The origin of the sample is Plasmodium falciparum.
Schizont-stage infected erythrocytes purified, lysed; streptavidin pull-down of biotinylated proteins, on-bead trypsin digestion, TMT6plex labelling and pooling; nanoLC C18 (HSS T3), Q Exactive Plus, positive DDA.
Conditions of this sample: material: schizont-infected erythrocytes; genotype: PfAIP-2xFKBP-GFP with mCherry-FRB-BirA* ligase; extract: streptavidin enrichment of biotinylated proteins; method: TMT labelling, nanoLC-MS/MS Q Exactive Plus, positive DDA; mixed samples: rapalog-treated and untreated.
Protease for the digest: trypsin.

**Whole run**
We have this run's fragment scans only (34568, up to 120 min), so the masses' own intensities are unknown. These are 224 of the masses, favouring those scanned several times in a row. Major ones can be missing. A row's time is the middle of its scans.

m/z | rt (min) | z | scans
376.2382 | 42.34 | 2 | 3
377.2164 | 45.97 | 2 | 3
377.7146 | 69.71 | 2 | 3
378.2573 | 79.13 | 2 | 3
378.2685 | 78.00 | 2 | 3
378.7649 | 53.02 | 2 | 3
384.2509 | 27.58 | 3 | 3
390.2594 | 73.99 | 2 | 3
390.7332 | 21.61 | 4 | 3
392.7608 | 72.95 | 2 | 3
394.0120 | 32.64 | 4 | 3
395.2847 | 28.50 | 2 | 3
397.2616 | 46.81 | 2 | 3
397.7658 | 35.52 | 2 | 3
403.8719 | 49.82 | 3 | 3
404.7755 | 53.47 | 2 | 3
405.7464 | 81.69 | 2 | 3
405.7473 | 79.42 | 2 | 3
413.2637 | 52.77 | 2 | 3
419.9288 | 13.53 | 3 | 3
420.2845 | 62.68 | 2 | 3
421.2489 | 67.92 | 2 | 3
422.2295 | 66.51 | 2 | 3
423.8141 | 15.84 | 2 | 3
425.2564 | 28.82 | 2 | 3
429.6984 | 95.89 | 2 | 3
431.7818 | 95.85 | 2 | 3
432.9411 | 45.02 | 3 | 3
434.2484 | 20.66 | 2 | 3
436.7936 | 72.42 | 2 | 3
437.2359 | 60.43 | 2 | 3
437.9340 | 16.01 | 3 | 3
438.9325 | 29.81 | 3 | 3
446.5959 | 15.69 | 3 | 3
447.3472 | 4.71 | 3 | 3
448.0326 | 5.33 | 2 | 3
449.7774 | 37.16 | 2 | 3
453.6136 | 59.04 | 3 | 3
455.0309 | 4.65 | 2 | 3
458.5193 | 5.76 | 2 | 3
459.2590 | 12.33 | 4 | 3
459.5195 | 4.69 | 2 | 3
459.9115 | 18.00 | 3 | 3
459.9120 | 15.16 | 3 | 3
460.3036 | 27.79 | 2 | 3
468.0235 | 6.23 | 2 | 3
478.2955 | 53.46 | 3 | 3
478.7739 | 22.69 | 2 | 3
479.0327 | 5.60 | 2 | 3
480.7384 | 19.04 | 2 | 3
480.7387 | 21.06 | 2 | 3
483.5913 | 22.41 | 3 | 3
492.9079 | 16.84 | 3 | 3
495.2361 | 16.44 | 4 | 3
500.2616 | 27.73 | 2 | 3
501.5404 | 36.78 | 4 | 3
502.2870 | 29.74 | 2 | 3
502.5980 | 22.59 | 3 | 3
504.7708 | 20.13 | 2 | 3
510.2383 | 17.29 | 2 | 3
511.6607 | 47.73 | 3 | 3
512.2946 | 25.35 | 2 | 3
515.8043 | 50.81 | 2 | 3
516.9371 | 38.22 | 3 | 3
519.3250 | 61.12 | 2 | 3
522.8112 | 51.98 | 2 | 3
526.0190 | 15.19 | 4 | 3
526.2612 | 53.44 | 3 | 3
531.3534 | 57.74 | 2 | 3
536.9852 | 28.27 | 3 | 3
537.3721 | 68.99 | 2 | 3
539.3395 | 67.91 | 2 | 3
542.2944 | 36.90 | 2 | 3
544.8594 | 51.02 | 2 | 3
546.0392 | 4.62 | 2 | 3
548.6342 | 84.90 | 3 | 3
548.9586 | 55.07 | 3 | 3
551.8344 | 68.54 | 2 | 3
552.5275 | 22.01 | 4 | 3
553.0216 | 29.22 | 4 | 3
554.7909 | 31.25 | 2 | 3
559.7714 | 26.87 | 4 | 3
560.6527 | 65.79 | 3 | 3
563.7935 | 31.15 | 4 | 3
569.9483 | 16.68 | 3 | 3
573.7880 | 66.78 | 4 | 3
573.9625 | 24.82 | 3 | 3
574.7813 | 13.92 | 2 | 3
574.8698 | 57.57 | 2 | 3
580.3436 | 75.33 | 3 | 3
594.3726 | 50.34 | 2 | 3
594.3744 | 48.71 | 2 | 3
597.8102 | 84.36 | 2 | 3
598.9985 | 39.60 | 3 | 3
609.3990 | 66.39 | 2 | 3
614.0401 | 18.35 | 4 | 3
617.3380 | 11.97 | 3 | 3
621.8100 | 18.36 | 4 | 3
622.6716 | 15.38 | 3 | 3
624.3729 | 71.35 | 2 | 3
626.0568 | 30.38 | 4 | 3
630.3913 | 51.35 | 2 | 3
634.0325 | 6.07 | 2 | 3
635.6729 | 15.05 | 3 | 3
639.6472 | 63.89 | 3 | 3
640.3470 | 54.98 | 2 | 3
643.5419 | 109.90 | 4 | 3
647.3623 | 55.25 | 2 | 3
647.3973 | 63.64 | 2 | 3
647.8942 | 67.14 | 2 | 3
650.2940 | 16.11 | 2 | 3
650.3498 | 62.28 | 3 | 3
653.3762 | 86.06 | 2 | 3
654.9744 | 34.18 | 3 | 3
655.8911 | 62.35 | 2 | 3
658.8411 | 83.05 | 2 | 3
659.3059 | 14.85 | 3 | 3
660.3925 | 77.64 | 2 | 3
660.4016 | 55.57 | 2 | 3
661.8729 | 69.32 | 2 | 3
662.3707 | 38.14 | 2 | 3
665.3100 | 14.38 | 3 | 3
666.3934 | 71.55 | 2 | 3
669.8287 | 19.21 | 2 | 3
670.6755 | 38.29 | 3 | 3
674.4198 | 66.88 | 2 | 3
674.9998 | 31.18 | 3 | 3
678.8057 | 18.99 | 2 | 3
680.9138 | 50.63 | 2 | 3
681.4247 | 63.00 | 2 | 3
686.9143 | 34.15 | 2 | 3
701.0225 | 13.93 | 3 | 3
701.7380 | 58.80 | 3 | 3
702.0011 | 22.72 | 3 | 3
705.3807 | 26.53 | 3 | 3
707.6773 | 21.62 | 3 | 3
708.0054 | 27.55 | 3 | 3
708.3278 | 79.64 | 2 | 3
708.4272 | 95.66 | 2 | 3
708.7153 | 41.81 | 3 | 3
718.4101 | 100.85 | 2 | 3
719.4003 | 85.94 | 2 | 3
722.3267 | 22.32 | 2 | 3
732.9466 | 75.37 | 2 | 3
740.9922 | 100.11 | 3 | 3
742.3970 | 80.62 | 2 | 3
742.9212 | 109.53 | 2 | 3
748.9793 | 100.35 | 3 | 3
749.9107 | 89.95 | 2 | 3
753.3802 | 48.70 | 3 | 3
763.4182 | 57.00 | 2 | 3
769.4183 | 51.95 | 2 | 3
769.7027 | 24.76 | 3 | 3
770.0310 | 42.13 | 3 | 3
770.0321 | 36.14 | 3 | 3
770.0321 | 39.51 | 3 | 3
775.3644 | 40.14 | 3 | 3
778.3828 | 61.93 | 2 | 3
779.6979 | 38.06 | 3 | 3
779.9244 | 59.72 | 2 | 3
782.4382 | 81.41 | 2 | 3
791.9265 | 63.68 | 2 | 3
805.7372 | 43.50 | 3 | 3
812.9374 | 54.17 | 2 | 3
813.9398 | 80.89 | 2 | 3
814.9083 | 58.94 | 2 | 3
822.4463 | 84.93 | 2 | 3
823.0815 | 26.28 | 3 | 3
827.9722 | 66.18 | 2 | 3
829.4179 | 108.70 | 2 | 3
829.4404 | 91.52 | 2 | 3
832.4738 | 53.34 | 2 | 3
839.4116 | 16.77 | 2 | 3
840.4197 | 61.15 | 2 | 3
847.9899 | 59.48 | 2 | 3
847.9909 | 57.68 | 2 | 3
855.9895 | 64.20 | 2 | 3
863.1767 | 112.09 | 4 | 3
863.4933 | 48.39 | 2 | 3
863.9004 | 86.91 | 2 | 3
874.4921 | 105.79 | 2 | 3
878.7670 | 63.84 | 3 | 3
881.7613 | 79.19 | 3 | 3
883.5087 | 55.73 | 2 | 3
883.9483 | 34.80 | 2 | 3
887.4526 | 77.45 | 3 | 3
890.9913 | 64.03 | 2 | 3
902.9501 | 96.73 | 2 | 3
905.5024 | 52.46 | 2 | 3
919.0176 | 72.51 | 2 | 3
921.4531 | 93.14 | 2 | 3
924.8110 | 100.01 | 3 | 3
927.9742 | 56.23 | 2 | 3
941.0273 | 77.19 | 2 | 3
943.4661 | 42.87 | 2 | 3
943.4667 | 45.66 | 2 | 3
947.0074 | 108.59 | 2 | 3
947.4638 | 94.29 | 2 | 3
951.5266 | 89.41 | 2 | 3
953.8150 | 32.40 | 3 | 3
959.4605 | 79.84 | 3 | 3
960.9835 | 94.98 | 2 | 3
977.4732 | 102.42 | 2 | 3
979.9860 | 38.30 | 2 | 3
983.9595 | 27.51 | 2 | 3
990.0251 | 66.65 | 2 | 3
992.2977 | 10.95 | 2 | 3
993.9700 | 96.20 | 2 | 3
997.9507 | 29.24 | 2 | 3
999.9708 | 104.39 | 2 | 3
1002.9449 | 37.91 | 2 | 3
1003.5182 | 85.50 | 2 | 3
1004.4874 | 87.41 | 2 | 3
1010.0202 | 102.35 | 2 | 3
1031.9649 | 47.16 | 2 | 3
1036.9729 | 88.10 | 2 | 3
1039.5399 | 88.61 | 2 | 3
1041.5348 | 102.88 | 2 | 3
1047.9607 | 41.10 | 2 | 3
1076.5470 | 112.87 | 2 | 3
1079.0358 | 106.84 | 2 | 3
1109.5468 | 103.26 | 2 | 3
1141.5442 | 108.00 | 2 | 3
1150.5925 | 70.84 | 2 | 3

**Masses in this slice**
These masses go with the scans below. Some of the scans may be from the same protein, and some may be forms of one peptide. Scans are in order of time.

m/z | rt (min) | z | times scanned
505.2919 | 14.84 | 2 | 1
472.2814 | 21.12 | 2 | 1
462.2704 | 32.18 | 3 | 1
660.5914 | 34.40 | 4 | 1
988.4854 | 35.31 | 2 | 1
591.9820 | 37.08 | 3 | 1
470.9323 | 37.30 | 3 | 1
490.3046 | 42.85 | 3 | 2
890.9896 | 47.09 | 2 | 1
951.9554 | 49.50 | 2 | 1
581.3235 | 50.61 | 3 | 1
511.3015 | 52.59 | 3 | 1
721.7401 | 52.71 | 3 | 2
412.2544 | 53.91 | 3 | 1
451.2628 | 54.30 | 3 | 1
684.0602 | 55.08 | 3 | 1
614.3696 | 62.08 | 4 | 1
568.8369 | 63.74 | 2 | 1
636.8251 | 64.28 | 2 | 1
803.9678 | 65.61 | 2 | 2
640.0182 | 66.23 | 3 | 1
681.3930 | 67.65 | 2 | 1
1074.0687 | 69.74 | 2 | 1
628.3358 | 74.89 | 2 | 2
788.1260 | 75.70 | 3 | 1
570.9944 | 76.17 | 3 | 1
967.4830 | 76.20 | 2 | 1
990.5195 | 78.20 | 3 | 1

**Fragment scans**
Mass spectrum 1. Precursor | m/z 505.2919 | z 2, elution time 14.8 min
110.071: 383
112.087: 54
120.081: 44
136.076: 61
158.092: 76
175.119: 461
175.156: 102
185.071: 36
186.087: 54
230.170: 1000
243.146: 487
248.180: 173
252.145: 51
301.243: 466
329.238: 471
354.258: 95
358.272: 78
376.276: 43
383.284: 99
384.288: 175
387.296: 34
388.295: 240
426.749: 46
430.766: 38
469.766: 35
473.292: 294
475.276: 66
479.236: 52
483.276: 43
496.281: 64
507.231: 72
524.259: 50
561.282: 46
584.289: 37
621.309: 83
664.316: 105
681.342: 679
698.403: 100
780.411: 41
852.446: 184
Proposed sequence: (+229.16)-VPGGGTHR (95%)
Protein: Large ribosomal subunit protein uL4 (PF3D7_0507100, Q8I431)
Marked peaks:
110.071: imm. H
112.087: imm. R-NH3
158.092: y1-NH3+
175.119: y1+
230.170: cleaved tag
301.243: a1+
329.238: b1+
496.281: precursor-H2O++
507.231: internal PGGGTH
584.289: y6+
664.316: y7-NH3+
681.342: y7+
698.403: b6+

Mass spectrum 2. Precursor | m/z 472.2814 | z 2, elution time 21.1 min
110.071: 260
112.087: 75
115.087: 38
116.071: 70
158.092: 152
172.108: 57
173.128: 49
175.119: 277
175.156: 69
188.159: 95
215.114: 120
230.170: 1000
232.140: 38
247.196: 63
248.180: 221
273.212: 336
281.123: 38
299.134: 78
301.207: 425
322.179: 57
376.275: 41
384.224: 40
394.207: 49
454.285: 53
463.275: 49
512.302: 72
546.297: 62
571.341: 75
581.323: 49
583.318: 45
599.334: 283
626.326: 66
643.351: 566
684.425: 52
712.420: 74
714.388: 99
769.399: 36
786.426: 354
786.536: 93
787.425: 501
Proposed sequence: (+229.16)-APGGSIGR (99%)
Protein: Large ribosomal subunit protein uL4 (PF3D7_0507100, Q8I431)
Marked peaks:
112.087: imm. R-NH3
158.092: y1-NH3+
175.119: y1+
215.114: y2-NH3+
230.170: cleaved tag
232.140: y2+
273.212: a1+
299.134: internal PGGS
301.207: b1+
322.179: y7++
463.275: precursor-H2O++
512.302: b4+
546.297: y6+
571.341: a5+
581.323: b5-H2O+
599.334: b5+
626.326: y7-NH3+
643.351: y7+
684.425: a6+
712.420: b6+

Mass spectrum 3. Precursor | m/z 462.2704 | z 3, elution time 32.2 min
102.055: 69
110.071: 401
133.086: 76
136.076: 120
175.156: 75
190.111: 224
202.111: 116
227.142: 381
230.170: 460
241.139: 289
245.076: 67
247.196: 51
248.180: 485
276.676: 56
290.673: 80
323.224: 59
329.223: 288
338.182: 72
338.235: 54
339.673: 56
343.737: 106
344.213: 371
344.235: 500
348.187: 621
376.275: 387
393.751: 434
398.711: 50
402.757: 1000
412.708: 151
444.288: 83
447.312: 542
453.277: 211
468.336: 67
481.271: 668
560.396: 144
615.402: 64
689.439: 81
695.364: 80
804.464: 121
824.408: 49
Proposed sequence: (+229.16)-NHVDELAK(+229.16) at M+1 (99%)
Protein: Uncharacterized protein (PF3D7_1227700, Q8I5E1)
Marked peaks:
102.055: imm. E
110.071: imm. H
230.170: cleaved tag
241.139: b2++
245.076: internal DE
290.673: b3++
339.673: b4-NH3++
344.213: b1+
348.187: b4++
376.275: y1+
412.708: b5++
447.312: y2+
453.277: a2+
481.271: b2+
560.396: y3+
689.439: y4+
695.364: b4+
804.464: y5+
824.408: b5+

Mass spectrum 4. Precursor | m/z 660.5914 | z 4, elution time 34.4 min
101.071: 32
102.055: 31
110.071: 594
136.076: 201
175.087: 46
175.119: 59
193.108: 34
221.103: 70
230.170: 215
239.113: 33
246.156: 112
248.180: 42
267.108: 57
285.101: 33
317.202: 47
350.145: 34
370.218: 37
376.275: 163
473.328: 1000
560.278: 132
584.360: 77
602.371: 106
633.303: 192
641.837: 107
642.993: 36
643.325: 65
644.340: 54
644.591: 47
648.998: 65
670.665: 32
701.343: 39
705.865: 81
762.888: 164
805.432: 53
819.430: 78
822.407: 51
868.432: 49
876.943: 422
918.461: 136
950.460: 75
Proposed sequence: (+229.16)-SSNDYEK(+229.16)QNIDM(+15.99)HEPK(+229.16) at M+1 (99%)
Protein: Uncharacterized protein (PF3D7_0706500, C0H4L6)
Marked peaks:
101.071: imm. Q
102.055: imm. E
110.071: imm. H
136.076: imm. Y
230.170: cleaved tag
239.113: internal HE-CO
267.108: internal HE
285.101: internal M(+15.99)H
317.202: b1+
370.218: y4++
376.275: y1+
473.328: y2+
584.360: y3-H2O+
602.371: y3+
633.303: b4+
641.837: b7++
644.340: precursor-CH4SO++++
644.591: precursor-CH4SO++++ M+1
705.865: b8++
762.888: b9++
819.430: b10++
868.432: b11-NH3++
876.943: b11++
950.460: b12++

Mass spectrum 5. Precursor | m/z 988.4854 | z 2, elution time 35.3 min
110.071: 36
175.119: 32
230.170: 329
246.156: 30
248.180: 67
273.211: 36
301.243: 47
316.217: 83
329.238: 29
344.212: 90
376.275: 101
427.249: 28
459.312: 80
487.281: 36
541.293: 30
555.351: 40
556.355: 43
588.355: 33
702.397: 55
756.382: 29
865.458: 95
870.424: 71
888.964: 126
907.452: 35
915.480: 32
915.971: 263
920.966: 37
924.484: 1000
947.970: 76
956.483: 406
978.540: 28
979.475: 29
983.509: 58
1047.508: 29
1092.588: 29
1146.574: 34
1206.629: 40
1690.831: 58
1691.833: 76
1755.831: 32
Proposed sequence: (+229.16)-NM(+15.99)NTNNIYNEM(+15.99)K(+229.16) (90%)
Protein: Uncharacterized protein (PF3D7_0706500, C0H4L6)
Marked peaks:
230.170: cleaved tag
316.217: a1+
344.212: b1+
376.275: y1+
427.249: b2-CH4SO+
459.312: y2-CH4SO+
541.293: b3-CH4SO+
588.355: y3-CH4SO+
702.397: y4-CH4SO+
756.382: b5-CH4SO+
865.458: y5-CH4SO+
870.424: b6-CH4SO+
956.483: precursor-CH4SO++
978.540: y6-CH4SO+
979.475: precursor-H2O++
983.509: b7-CH4SO+
1047.508: b7+
1092.588: y7-CH4SO+
1146.574: b8-CH4SO+
1206.629: y8-CH4SO+

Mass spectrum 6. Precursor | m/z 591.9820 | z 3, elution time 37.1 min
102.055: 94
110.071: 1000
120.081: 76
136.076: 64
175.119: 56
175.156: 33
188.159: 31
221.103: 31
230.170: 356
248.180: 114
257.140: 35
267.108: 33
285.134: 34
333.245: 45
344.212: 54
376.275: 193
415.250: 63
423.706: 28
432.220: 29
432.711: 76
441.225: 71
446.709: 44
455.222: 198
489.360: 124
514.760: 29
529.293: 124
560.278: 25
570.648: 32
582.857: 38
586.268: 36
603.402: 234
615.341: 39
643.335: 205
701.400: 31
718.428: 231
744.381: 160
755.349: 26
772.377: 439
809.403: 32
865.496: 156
Proposed sequence: (+229.16)-GGANNEHFN(+0.98)NLK(+229.16) (99%)
Protein: Uncharacterized protein (PF3D7_0706500, C0H4L6)
Marked peaks:
102.055: imm. E
110.071: imm. H
120.081: imm. F
230.170: cleaved tag
257.140: internal HF-CO
267.108: internal EH
285.134: internal HF
344.212: b2+
376.275: y1+
415.250: b3+
446.709: b7-NH3++
455.222: b7++
489.360: y2+
529.293: b4+
586.268: b9++
603.402: y3+
615.341: a5+
643.335: b5+
701.400: y4-NH3+
718.428: y4+
744.381: y11++
755.349: b6-NH3+
772.377: b6+
865.496: y5+

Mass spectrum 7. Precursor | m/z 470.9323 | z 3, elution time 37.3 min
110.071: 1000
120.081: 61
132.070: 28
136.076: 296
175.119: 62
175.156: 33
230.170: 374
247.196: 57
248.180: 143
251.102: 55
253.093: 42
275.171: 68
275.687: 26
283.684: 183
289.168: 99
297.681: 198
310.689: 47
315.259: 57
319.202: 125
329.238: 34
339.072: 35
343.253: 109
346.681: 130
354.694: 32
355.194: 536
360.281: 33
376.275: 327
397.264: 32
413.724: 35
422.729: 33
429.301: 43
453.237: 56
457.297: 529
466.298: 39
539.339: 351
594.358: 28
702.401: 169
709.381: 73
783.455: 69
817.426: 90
Proposed sequence: (+229.16)-INHDYYK(+229.16) (98%)
Protein: Large ribosomal subunit protein uL4 (PF3D7_0507100, Q8I431)
Marked peaks:
110.071: imm. H
136.076: imm. Y
230.170: cleaved tag
253.093: internal HD
289.168: b3-NH3++
297.681: b3++
315.259: a1+
343.253: b1+
346.681: b4-NH3++
355.194: b4++
376.275: y1+
429.301: a2+
457.297: b2+
539.339: y2+
594.358: b3+
702.401: y3+
709.381: b4+
817.426: y4+

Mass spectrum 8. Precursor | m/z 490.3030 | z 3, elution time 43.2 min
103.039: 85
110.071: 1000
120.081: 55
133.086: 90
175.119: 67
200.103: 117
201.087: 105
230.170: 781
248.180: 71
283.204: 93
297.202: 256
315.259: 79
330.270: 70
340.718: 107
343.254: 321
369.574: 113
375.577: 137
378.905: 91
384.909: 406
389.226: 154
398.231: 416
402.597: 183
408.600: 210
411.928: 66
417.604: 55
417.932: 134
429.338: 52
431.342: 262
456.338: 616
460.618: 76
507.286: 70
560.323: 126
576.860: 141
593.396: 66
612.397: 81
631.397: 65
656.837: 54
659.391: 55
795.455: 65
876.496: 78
Proposed sequence: (+229.16)-IIHSDK(+229.16)VQA (99%)
Protein: Large ribosomal subunit protein uL4 (PF3D7_0507100, Q8I431)
Marked peaks:
110.071: imm. H
200.103: y2-H2O+
201.087: y2-NH3+
230.170: cleaved tag
297.202: b3++
315.259: a1+
340.718: b4++
343.254: b1+
389.226: b5-H2O++
398.231: b5++
456.338: b2+
507.286: y7++
560.323: internal SDK(+229.16)
576.860: b6++
593.396: b3+
659.391: internal SDK(+229.16)V
795.455: b5+
876.496: y6+

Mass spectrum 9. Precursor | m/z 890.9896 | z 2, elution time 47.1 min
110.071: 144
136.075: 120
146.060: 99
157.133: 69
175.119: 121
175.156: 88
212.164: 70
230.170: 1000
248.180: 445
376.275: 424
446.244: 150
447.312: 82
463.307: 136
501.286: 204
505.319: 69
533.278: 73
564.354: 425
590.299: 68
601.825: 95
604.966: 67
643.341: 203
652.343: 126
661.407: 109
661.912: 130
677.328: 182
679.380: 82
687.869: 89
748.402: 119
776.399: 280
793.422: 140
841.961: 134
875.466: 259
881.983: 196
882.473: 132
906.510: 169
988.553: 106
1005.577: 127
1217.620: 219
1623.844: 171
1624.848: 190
Proposed sequence: (+229.16)-SESGSVVLNDTSK(+229.16) (99%)
Protein: Hexokinase (HK, Q02155)
Marked peaks:
230.170: cleaved tag
376.275: y1+
446.244: b2+
463.307: y2+
533.278: b3+
564.354: y3+
590.299: b4+
677.328: b5+
679.380: y4+
748.402: a6+
776.399: b6+
793.422: y5+
875.466: b7+
881.983: precursor-H2O++
882.473: precursor-NH3++
906.510: y6+
988.553: b8+
1005.577: y7+
1217.620: b10+

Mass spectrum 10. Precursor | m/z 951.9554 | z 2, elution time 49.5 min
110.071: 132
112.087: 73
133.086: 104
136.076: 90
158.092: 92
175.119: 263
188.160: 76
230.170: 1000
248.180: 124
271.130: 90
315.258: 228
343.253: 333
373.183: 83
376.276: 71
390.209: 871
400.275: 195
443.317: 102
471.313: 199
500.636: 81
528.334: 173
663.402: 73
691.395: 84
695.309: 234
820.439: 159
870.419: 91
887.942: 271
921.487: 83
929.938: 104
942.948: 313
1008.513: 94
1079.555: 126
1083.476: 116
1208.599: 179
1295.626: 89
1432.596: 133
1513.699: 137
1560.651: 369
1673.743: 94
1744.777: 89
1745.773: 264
Proposed sequence: (+229.16)-LGAGYETSAESW(+31.99)GTGR (90%)
Protein: Large ribosomal subunit protein uL4 (PF3D7_0507100, Q8I431)
Marked peaks:
112.087: imm. R-NH3
136.076: imm. Y
158.092: y1-NH3+
175.119: y1+
230.170: cleaved tag
315.258: a1+
343.253: b1+
373.183: y4-NH3+
390.209: y4+
400.275: b2+
443.317: a3+
471.313: b3+
528.334: b4+
663.402: a5+
691.395: b5+
695.309: y6+
820.439: b6+
921.487: b7+
942.948: precursor-H2O++
1008.513: b8+
1079.555: b9+
1083.476: y10+
1208.599: b10+
1295.626: b11+
1432.596: y13+
1513.699: b12+
1560.651: y15+

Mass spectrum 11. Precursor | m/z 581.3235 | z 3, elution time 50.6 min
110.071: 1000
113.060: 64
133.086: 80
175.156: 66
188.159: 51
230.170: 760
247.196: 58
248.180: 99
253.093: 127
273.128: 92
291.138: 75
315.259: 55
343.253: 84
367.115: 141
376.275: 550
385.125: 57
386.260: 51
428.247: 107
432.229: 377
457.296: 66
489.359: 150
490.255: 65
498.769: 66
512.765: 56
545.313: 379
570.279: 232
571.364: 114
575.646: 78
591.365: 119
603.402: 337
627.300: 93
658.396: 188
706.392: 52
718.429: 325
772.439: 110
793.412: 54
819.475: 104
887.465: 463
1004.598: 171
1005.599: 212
Proposed sequence: (+229.16)-SDIINDHDNIK(+229.16) (99%)
Protein: GRIP and coiled-coil domain-containing protein (PF3D7_0305200, O97237)
Marked peaks:
110.071: imm. H
230.170: cleaved tag
253.093: internal DH
376.275: y1+
428.247: y5++
432.229: b2+
489.359: y2+
512.765: b7++
545.313: b3+
570.279: b8++
575.646: precursor-NH3+++
603.402: y3+
627.300: b9++
658.396: b4+
718.429: y4+
772.439: b5+
887.465: b6+

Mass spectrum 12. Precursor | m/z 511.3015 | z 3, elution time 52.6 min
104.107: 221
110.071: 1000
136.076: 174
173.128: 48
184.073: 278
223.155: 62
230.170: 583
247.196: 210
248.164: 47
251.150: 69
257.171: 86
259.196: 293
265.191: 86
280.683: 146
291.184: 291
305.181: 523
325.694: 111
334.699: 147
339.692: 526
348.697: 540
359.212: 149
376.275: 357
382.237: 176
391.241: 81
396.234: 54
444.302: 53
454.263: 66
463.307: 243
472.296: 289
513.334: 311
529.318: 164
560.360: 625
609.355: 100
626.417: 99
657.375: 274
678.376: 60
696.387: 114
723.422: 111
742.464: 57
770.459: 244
Proposed sequence: (+229.16)-EIHSLYPSK(+229.16) (99%)
Protein: Chromodomain protein (Q25732)
Marked peaks:
110.071: imm. H
136.076: imm. Y
223.155: y2-H2O++
230.170: cleaved tag
251.150: internal IH
280.683: y3++
305.181: b3++
339.692: b4-H2O++
348.697: b4++
359.212: b1+
376.275: y1+
396.234: b5-H2O++
444.302: a2+
463.307: y2+
472.296: b2+
560.360: y3+
609.355: b3+
678.376: b4-H2O+
696.387: b4+
723.422: y4+

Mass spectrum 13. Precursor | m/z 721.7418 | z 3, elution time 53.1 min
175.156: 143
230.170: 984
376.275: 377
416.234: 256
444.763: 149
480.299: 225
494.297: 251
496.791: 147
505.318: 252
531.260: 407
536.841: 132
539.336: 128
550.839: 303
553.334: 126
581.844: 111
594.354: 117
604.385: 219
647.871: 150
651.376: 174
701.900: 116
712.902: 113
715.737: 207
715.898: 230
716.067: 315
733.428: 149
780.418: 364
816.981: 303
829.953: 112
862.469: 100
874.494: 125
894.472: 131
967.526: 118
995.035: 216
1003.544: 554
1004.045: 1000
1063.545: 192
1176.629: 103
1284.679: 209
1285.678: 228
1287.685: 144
Proposed sequence: (+229.16)-ADDK(+229.16)VLSNEEVEK(+229.16) (99%)
Protein: Uncharacterized protein (PF3D7_0706500, C0H4L6)
Marked peaks:
230.170: cleaved tag
376.275: y1+
416.234: b2+
444.763: b4++
494.297: b5++
505.318: y2+
531.260: b3+
550.839: b6++
594.354: b7++
604.385: y3+
651.376: b8++
715.737: precursor-H2O+++
715.898: b9++
716.067: precursor-NH3+++
733.428: y4+
780.418: b10++
816.981: y10++
829.953: b11++
862.469: y5+
874.494: y11++
894.472: b12++
1063.545: y7+
1176.629: y8+

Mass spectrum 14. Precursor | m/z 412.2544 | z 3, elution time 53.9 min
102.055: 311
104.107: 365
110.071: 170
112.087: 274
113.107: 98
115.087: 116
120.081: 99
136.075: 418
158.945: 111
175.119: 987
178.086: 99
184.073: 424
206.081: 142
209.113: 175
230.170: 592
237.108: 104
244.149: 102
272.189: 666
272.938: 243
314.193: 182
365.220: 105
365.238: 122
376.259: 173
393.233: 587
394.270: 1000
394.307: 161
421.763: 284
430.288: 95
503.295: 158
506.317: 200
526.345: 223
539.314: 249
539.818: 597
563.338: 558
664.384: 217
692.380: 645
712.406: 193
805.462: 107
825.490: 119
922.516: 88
Proposed sequence: (+229.16)-YLGEIVRR (99%)
Protein: Hexokinase (HK, Q02155)
Marked peaks:
102.055: imm. E
112.087: imm. R-NH3
136.075: imm. Y
175.119: y1+
230.170: cleaved tag
272.189: y4++
314.193: y2-NH3+
365.220: y6++
365.238: a1+
393.233: b1+
421.763: y7++
430.288: y3+
506.317: b2+
526.345: y4-NH3+
563.338: b3+
664.384: a4+
692.380: b4+
712.406: y6-NH3+
805.462: b5+
825.490: y7-NH3+

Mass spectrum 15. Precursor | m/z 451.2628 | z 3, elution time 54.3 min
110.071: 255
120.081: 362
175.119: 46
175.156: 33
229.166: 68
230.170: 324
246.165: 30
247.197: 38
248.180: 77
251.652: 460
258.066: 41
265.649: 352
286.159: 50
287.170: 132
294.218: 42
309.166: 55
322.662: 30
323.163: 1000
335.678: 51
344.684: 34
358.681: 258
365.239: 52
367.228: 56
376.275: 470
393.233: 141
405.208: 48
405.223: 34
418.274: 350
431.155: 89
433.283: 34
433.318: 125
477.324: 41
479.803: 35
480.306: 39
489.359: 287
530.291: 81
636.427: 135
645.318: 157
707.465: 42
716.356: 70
Proposed sequence: (+229.16)-YHDAFLK(+229.16) (99%)
Protein: Probable ATP-dependent helicase PF08_0048 (PF08_0048, C0H4W3)
Marked peaks:
110.071: imm. H
120.081: imm. F
230.170: cleaved tag
265.649: b2++
323.163: b3++
358.681: b4++
365.239: a1+
376.275: y1+
393.233: b1+
489.359: y2+
530.291: b2+
636.427: y3+
645.318: b3+
707.465: y4+
716.356: b4+

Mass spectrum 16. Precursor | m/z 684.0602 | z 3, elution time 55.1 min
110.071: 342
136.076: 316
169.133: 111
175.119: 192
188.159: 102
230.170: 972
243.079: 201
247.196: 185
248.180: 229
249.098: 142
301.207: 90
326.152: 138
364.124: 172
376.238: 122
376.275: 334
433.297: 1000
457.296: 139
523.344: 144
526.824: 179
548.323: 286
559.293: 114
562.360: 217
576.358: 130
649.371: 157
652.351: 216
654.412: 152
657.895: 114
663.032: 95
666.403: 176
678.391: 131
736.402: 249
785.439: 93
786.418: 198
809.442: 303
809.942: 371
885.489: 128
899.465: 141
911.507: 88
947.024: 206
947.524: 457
Proposed sequence: (+229.16)-ATIRPVANVYSTN(+0.98)GK(+229.16) (99%)
Protein: Large ribosomal subunit protein uL4 (PF3D7_0507100, Q8I431)
Marked peaks:
136.076: imm. Y
230.170: cleaved tag
301.207: b1+
376.238: b5-NH3++
376.275: y1+
433.297: y2+
526.824: b8++
548.323: y3+
576.358: b9++
649.371: y4+
654.412: b4-NH3+
657.895: b10++
678.391: precursor-NH3+++
736.402: y5+
809.442: b13++
809.942: b13++ M+1
899.465: y6+

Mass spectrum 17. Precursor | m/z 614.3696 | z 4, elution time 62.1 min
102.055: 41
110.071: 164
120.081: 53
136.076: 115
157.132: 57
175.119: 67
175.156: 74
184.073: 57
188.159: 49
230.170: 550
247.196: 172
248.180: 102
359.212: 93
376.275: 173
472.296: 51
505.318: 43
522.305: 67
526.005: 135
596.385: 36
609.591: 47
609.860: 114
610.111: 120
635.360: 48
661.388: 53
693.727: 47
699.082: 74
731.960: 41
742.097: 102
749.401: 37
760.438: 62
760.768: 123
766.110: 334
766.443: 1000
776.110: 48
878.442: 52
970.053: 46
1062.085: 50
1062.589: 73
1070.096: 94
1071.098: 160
Proposed sequence: (+229.16)-ELYNELNK(+229.16)K(+229.16)EEK(+229.16) at M+1 (99%)
Protein: Uncharacterized protein (PF3D7_1227700, Q8I5E1)
Marked peaks:
102.055: imm. E
136.076: imm. Y
230.170: cleaved tag
359.212: b1+
376.275: y1+
472.296: b2+
505.318: y2+
526.005: y7+++
609.860: precursor-NH3++++
610.111: precursor-NH3++++ M+1
635.360: b3+
661.388: y10+++
699.082: y11+++
731.960: y6++
749.401: b4+
878.442: b5+

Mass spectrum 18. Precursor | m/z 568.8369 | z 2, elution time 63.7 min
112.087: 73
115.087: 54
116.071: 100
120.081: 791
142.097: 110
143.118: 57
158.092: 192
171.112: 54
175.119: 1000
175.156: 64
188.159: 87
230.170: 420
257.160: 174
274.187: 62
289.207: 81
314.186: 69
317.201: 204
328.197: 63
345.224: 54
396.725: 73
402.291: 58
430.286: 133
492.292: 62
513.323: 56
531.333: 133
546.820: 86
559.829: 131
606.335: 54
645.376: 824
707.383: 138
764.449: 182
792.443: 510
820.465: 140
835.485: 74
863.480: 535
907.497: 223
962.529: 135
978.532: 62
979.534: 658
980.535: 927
Proposed sequence: (+229.16)-SLTNFAVR (99%)
Protein: Large ribosomal subunit protein uL4 (PF3D7_0507100, Q8I431)
Marked peaks:
112.087: imm. R-NH3
120.081: imm. F
143.118: internal AV-CO
158.092: y1-NH3+
171.112: internal AV
175.119: y1+
230.170: cleaved tag
257.160: y2-NH3+
274.187: y2+
289.207: a1+
317.201: b1+
328.197: y3-NH3+
345.224: y3+
402.291: a2+
430.286: b2+
492.292: y4+
513.323: b3-H2O+
531.333: b3+
559.829: precursor-H2O++
606.335: y5+
645.376: b4+
707.383: y6+
764.449: a5+
792.443: b5+
820.465: y7+
835.485: a6+
863.480: b6+

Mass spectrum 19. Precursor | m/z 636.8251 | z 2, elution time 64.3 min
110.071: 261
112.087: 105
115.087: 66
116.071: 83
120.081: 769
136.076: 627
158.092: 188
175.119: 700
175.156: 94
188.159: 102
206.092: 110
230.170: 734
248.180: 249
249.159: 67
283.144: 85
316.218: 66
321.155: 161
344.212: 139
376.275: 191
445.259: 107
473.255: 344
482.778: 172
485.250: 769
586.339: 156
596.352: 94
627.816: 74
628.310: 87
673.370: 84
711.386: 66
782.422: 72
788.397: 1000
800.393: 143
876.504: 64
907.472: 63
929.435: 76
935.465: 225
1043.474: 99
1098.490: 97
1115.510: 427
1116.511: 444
Proposed sequence: (+229.16)-NELSDFYR (99%)
Protein: Plasmodium RESA N-terminal domain-containing protein (PF3D7_1201000, Q8I635)
Marked peaks:
112.087: imm. R-NH3
120.081: imm. F
136.076: imm. Y
158.092: y1-NH3+
175.119: y1+
230.170: cleaved tag
316.218: a1+
321.155: y2-NH3+
344.212: b1+
445.259: a2+
473.255: b2+
485.250: y3+
586.339: b3+
627.816: precursor-H2O++
628.310: precursor-NH3++
673.370: b4+
788.397: b5+
800.393: y6+
907.472: a6+
929.435: y7+
935.465: b6+

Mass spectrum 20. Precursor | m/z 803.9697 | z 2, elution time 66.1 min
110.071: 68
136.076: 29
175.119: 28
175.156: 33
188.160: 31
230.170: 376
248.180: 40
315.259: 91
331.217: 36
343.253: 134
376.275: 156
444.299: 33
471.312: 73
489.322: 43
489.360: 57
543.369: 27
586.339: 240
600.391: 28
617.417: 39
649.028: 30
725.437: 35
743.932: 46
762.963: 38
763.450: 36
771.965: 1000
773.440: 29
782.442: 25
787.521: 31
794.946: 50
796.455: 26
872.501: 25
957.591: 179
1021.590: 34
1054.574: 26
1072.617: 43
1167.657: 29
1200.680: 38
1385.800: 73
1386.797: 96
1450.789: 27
Proposed sequence: (+229.16)-IQN(+0.98)GSM(+15.99)IQLK(+229.16) (98%)
Protein: Nuclear protein localization protein 4, putative (PF3D7_0507700, Q8I426)
Marked peaks:
230.170: cleaved tag
315.259: a1+
343.253: b1+
376.275: y1+
471.312: b2+
489.360: y2+
586.339: b3+
600.391: y3-NH3+
617.417: y3+
771.965: precursor-CH4SO++
957.591: y7-CH4SO+
1021.590: y7+
1054.574: b8-CH4SO+
1072.617: y8-CH4SO+
1167.657: b9-CH4SO+
1200.680: y9-CH4SO+

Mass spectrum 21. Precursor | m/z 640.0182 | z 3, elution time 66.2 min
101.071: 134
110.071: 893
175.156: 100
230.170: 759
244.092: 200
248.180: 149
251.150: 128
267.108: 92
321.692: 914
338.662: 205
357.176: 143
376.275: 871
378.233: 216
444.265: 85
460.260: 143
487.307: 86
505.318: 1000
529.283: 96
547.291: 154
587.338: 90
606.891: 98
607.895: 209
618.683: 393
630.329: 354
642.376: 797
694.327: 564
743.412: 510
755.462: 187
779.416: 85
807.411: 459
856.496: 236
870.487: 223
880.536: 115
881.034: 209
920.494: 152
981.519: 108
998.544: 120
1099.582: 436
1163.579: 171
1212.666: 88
Proposed sequence: (+229.16)-TESM(+15.99)IIQDIHEK(+229.16) (99%)
Protein: GRIP and coiled-coil domain-containing protein (PF3D7_0305200, O97237)
Marked peaks:
101.071: imm. Q
110.071: imm. H
230.170: cleaved tag
244.092: internal QD
251.150: internal IH
267.108: internal HE
321.692: y3++
357.176: internal IQD
376.275: y1+
378.233: y4++
460.260: b2+
487.307: y2-H2O+
505.318: y2+
529.283: b3-H2O+
547.291: b3+
618.683: precursor-CH4SO+++
630.329: b4-CH4SO+
642.376: y3+
694.327: b4+
743.412: b5-CH4SO+
755.462: y4+
779.416: a5+
807.411: b5+
856.496: b6-CH4SO+
870.487: y5+
920.494: b6+
981.519: y6-NH3+
998.544: y6+
1099.582: b8-CH4SO+
1163.579: b8+
1212.666: b9-CH4SO+

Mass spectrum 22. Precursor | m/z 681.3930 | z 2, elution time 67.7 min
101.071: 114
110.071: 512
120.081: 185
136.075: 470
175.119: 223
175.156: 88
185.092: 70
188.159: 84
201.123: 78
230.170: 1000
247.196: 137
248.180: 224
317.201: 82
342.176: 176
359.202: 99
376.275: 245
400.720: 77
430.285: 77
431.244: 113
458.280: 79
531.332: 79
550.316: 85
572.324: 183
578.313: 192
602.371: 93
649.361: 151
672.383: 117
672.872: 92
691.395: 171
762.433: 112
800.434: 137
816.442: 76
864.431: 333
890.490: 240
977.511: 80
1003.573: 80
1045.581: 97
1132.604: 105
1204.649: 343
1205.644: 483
Proposed sequence: (+229.16)-SNFIAQIPSR (99%)
Protein: GRIP and coiled-coil domain-containing protein (PF3D7_0305200, O97237)
Marked peaks:
101.071: imm. Q
120.081: imm. F
175.119: y1+
230.170: cleaved tag
317.201: b1+
342.176: y3-NH3+
359.202: y3+
431.244: b2+
550.316: a3+
578.313: b3+
672.383: precursor-H2O++
672.872: precursor-NH3++
691.395: b4+
762.433: b5+
890.490: b6+
1003.573: b7+
1045.581: y9+

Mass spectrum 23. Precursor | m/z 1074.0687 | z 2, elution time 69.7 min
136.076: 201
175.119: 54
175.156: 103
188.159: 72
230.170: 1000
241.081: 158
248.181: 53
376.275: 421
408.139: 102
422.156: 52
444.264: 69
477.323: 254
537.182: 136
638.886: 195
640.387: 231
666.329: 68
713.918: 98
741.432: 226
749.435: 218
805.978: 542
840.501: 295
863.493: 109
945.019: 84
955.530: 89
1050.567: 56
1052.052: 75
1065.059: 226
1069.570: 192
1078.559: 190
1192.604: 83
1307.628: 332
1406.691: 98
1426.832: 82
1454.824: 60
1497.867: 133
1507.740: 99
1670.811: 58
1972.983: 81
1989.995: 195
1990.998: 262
Proposed sequence: (+42.01)-SEYDIAK(+229.16)NDVTYTK(+229.16) (99%)
Protein: Hexokinase (HK, Q02155)
Marked peaks:
136.076: imm. Y
230.170: cleaved tag
241.081: b2-H2O+
376.275: y1+
408.139: internal EYD
422.156: b3+
477.323: y2+
537.182: b4+
640.387: y3+
713.918: y8++
741.432: y4+
749.435: y9++
805.978: y10++
840.501: y5+
863.493: y11++
945.019: y12++
955.530: y6+
1050.567: a7+
1065.059: precursor-H2O++
1069.570: y7+
1078.559: b7+
1192.604: b8+
1307.628: b9+
1406.691: b10+
1426.832: y8+
1497.867: y9+
1507.740: b11+
1670.811: b12+

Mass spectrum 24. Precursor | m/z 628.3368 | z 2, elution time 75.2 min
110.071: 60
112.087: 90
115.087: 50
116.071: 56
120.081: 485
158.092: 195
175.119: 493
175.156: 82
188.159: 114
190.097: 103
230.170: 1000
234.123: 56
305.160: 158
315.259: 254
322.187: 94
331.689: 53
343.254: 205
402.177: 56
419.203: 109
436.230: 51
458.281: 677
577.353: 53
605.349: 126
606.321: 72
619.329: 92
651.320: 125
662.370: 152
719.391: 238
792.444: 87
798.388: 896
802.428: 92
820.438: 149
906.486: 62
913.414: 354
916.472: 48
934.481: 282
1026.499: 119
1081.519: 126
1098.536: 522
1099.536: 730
Proposed sequence: (+229.16)-IDFGGTNFR (99%)
Protein: Hexokinase (HK, Q02155)
Marked peaks:
112.087: imm. R-NH3
120.081: imm. F
158.092: y1-NH3+
175.119: y1+
230.170: cleaved tag
305.160: y2-NH3+
315.259: a1+
322.187: y2+
343.254: b1+
419.203: y3-NH3+
436.230: y3+
458.281: b2+
577.353: a3+
605.349: b3+
619.329: precursor-H2O++
651.320: y6+
662.370: b4+
719.391: b5+
792.444: a6+
798.388: y7+
802.428: b6-H2O+
820.438: b6+
906.486: a7+
913.414: y8+
916.472: b7-H2O+
934.481: b7+

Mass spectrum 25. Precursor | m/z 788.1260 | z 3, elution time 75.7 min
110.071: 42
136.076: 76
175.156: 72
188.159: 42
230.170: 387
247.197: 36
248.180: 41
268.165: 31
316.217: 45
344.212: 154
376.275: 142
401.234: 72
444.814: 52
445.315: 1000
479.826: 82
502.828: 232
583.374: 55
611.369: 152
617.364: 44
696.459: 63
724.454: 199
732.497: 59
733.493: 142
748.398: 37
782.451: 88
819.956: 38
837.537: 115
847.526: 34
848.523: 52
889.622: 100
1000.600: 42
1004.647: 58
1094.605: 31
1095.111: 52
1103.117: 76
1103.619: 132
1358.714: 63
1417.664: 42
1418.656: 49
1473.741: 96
Proposed sequence: (+229.16)-NGPLIIYENDN(+0.98)GVK(+229.16)K(+229.16) (99%)
Protein: Large ribosomal subunit protein uL4 (PF3D7_0507100, Q8I431)
Marked peaks:
136.076: imm. Y
230.170: cleaved tag
268.165: internal GPL
316.217: a1+
344.212: b1+
376.275: y1+
401.234: b2+
445.315: y4++
502.828: y5++
583.374: a4+
611.369: b4+
617.364: y7++
696.459: a5+
724.454: b5+
782.451: precursor-NH3+++
819.956: y10++
837.537: b6+
889.622: y4+
1000.600: b7+
1004.647: y5+
1358.714: b10+
1473.741: b11+

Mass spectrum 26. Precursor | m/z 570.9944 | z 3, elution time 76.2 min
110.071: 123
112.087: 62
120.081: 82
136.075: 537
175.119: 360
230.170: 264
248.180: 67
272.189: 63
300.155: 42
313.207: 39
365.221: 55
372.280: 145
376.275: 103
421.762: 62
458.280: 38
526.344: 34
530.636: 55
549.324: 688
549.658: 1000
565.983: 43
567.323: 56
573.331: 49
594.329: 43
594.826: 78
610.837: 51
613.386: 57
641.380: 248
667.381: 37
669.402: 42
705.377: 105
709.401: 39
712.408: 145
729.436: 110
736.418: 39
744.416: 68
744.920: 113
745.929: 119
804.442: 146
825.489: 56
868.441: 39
Proposed sequence: (+229.16)-M(+15.99)ISGAYLGEIVRR at M+1 (99%)
Protein: Hexokinase (HK, Q02155)
Marked peaks:
112.087: imm. R-NH3
136.075: imm. Y
175.119: y1+
230.170: cleaved tag
272.189: y4++
300.155: internal LGE
313.207: y2-H2O+
365.221: y6++
421.762: y7++
526.344: y4-NH3+
549.324: a3+
567.323: y10++
610.837: y11++
641.380: b5-CH4SO+
667.381: y12++
705.377: b5+
712.408: y6-NH3+
729.436: y6+
804.442: b6-CH4SO+
825.489: y7-NH3+
868.441: b6+

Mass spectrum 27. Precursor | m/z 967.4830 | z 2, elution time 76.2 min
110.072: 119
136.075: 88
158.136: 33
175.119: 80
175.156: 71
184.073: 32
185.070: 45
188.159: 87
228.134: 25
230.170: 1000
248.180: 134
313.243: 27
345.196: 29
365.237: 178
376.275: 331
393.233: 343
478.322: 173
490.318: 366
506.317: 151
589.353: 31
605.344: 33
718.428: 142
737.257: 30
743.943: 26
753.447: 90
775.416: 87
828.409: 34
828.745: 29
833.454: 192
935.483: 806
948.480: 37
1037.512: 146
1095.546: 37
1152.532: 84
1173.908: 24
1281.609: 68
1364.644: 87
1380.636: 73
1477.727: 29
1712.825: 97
Proposed sequence: (+229.16)-YIM(+15.99)GEFN(+0.98)DLDNK(+229.16) (99%)
Protein: Hexokinase (HK, Q02155)
Marked peaks:
136.075: imm. Y
230.170: cleaved tag
365.237: a1+
376.275: y1+
393.233: b1+
478.322: a2+
490.318: y2+
506.317: b2+
589.353: b3-CH4SO+
605.344: y3+
718.428: y4+
775.416: b5-CH4SO+
833.454: y5+
935.483: precursor-CH4SO++
948.480: y6+
1037.512: b7-CH4SO+
1095.546: y7+
1152.532: b8-CH4SO+
1281.609: y9+
1364.644: y10-CH4SO+
1477.727: y11-CH4SO+

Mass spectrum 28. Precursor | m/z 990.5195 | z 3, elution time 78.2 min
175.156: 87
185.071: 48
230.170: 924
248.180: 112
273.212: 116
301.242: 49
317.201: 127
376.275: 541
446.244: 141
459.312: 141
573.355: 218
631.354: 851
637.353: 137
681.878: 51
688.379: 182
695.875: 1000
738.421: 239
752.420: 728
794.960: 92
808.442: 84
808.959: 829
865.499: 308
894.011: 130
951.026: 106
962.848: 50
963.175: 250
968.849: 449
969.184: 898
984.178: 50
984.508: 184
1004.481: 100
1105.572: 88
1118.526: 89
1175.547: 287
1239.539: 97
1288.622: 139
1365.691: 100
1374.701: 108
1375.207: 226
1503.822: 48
Proposed sequence: (+229.16)-SELTK(+229.16)EDEILLGNSNDDNM(+15.99)K(+229.16) at M+1 (98%)
Protein: Uncharacterized protein (PF3D7_0706500, C0H4L6)
Marked peaks:
230.170: cleaved tag
317.201: b1+
376.275: y1+
446.244: b2+
459.312: y2-CH4SO+
573.355: y3-CH4SO+
631.354: b7++
637.353: y3+
688.379: y4-CH4SO+
695.875: b8++
752.420: b9++
808.959: b10++
865.499: b11++
894.011: b12++
951.026: b13++
968.849: precursor-CH4SO+++
969.184: precursor-CH4SO+++ M+1
984.178: precursor-H2O+++
984.508: precursor-NH3+++
1004.481: y7-CH4SO+
1118.526: y8-CH4SO+
1175.547: y9-CH4SO+
1239.539: y9+
1288.622: b19-NH3++
1503.822: b9+

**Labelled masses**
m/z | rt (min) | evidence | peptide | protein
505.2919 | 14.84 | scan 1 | (+229.16)-VPGGGTHR | Large ribosomal subunit protein uL4 (Q8I431)
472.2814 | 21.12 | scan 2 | (+229.16)-APGGSIGR | Large ribosomal subunit protein uL4 (Q8I431)
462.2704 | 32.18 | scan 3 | (+229.16)-NHVDELAK(+229.16) at M+1 | Uncharacterized protein (Q8I5E1)
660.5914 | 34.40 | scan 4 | (+229.16)-SSNDYEK(+229.16)QNIDM(+15.99)HEPK(+229.16) at M+1 | Uncharacterized protein (C0H4L6)
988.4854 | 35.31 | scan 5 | (+229.16)-NM(+15.99)NTNNIYNEM(+15.99)K(+229.16) | Uncharacterized protein (C0H4L6)
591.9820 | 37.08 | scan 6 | (+229.16)-GGANNEHFN(+0.98)NLK(+229.16) | Uncharacterized protein (C0H4L6)
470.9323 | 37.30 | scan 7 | (+229.16)-INHDYYK(+229.16) | Large ribosomal subunit protein uL4 (Q8I431)
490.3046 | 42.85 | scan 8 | (+229.16)-IIHSDK(+229.16)VQA | Large ribosomal subunit protein uL4 (Q8I431)
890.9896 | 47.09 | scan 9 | (+229.16)-SESGSVVLNDTSK(+229.16) | HK
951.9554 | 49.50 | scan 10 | (+229.16)-LGAGYETSAESW(+31.99)GTGR | Large ribosomal subunit protein uL4 (Q8I431)
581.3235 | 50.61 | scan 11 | (+229.16)-SDIINDHDNIK(+229.16) | PF3D7_0305200
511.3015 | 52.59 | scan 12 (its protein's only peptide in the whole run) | (+229.16)-EIHSLYPSK(+229.16) | Chromodomain protein (Q25732) (rests on one peptide)
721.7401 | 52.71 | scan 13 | (+229.16)-ADDK(+229.16)VLSNEEVEK(+229.16) | Uncharacterized protein (C0H4L6)
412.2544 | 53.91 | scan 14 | (+229.16)-YLGEIVRR | HK
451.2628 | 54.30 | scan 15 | (+229.16)-YHDAFLK(+229.16) | PF08_0048
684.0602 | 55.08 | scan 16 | (+229.16)-ATIRPVANVYSTN(+0.98)GK(+229.16) | Large ribosomal subunit protein uL4 (Q8I431)
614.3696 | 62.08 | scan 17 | (+229.16)-ELYNELNK(+229.16)K(+229.16)EEK(+229.16) at M+1 | Uncharacterized protein (Q8I5E1)
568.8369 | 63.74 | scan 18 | (+229.16)-SLTNFAVR | Large ribosomal subunit protein uL4 (Q8I431)
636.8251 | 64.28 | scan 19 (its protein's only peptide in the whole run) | (+229.16)-NELSDFYR | Plasmodium RESA N-terminal domain-containing protein (Q8I635) (rests on one peptide)
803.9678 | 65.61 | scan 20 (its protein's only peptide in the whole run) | (+229.16)-IQN(+0.98)GSM(+15.99)IQLK(+229.16) | Nuclear protein localization protein 4, putative (Q8I426) (rests on one peptide)
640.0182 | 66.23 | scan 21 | (+229.16)-TESM(+15.99)IIQDIHEK(+229.16) | PF3D7_0305200
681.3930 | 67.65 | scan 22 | (+229.16)-SNFIAQIPSR | PF3D7_0305200
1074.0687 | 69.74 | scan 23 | (+42.01)-SEYDIAK(+229.16)NDVTYTK(+229.16) | HK
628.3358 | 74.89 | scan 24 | (+229.16)-IDFGGTNFR | HK
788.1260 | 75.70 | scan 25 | (+229.16)-NGPLIIYENDN(+0.98)GVK(+229.16)K(+229.16) | Large ribosomal subunit protein uL4 (Q8I431)
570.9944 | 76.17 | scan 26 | (+229.16)-M(+15.99)ISGAYLGEIVRR at M+1 | HK
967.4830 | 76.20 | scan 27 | (+229.16)-YIM(+15.99)GEFN(+0.98)DLDNK(+229.16) | HK
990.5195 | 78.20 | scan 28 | (+229.16)-SELTK(+229.16)EDEILLGNSNDDNM(+15.99)K(+229.16) at M+1 | Uncharacterized protein (C0H4L6)

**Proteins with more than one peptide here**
- Scans 1, 2, 7, 8, 10, 16, 18 and 25: 8 peptides of Large ribosomal subunit protein uL4 (PF3D7_0507100, Q8I431). These scans cover residues 2-16, 56-71, 79-86, 205-219, 241-248, 292-300, 318-325 and 371-377 of its 411 residues.
- Scans 3 and 17: 2 peptides of Uncharacterized protein (PF3D7_1227700, Q8I5E1). These scans cover residues 333-344 and 489-496 of its 771 residues.
- Scans 4, 5, 6, 13 and 28: 5 peptides of Uncharacterized protein (PF3D7_0706500, C0H4L6). These scans cover residues 128-147, 572-583, 706-734 and 1251-1262 of its 1706 residues.
- Scans 9, 14, 23, 24, 26 and 27: 6 peptides of Hexokinase (HK, Q02155). These scans cover residues 2-15, 101-109, 162-173, 324-336 and 358-370 of its 493 residues.
- Scans 11, 21 and 22: 3 peptides of GRIP and coiled-coil domain-containing protein (PF3D7_0305200, O97237). These scans cover residues 222-232, 734-745 and 1099-1108 of its 1139 residues.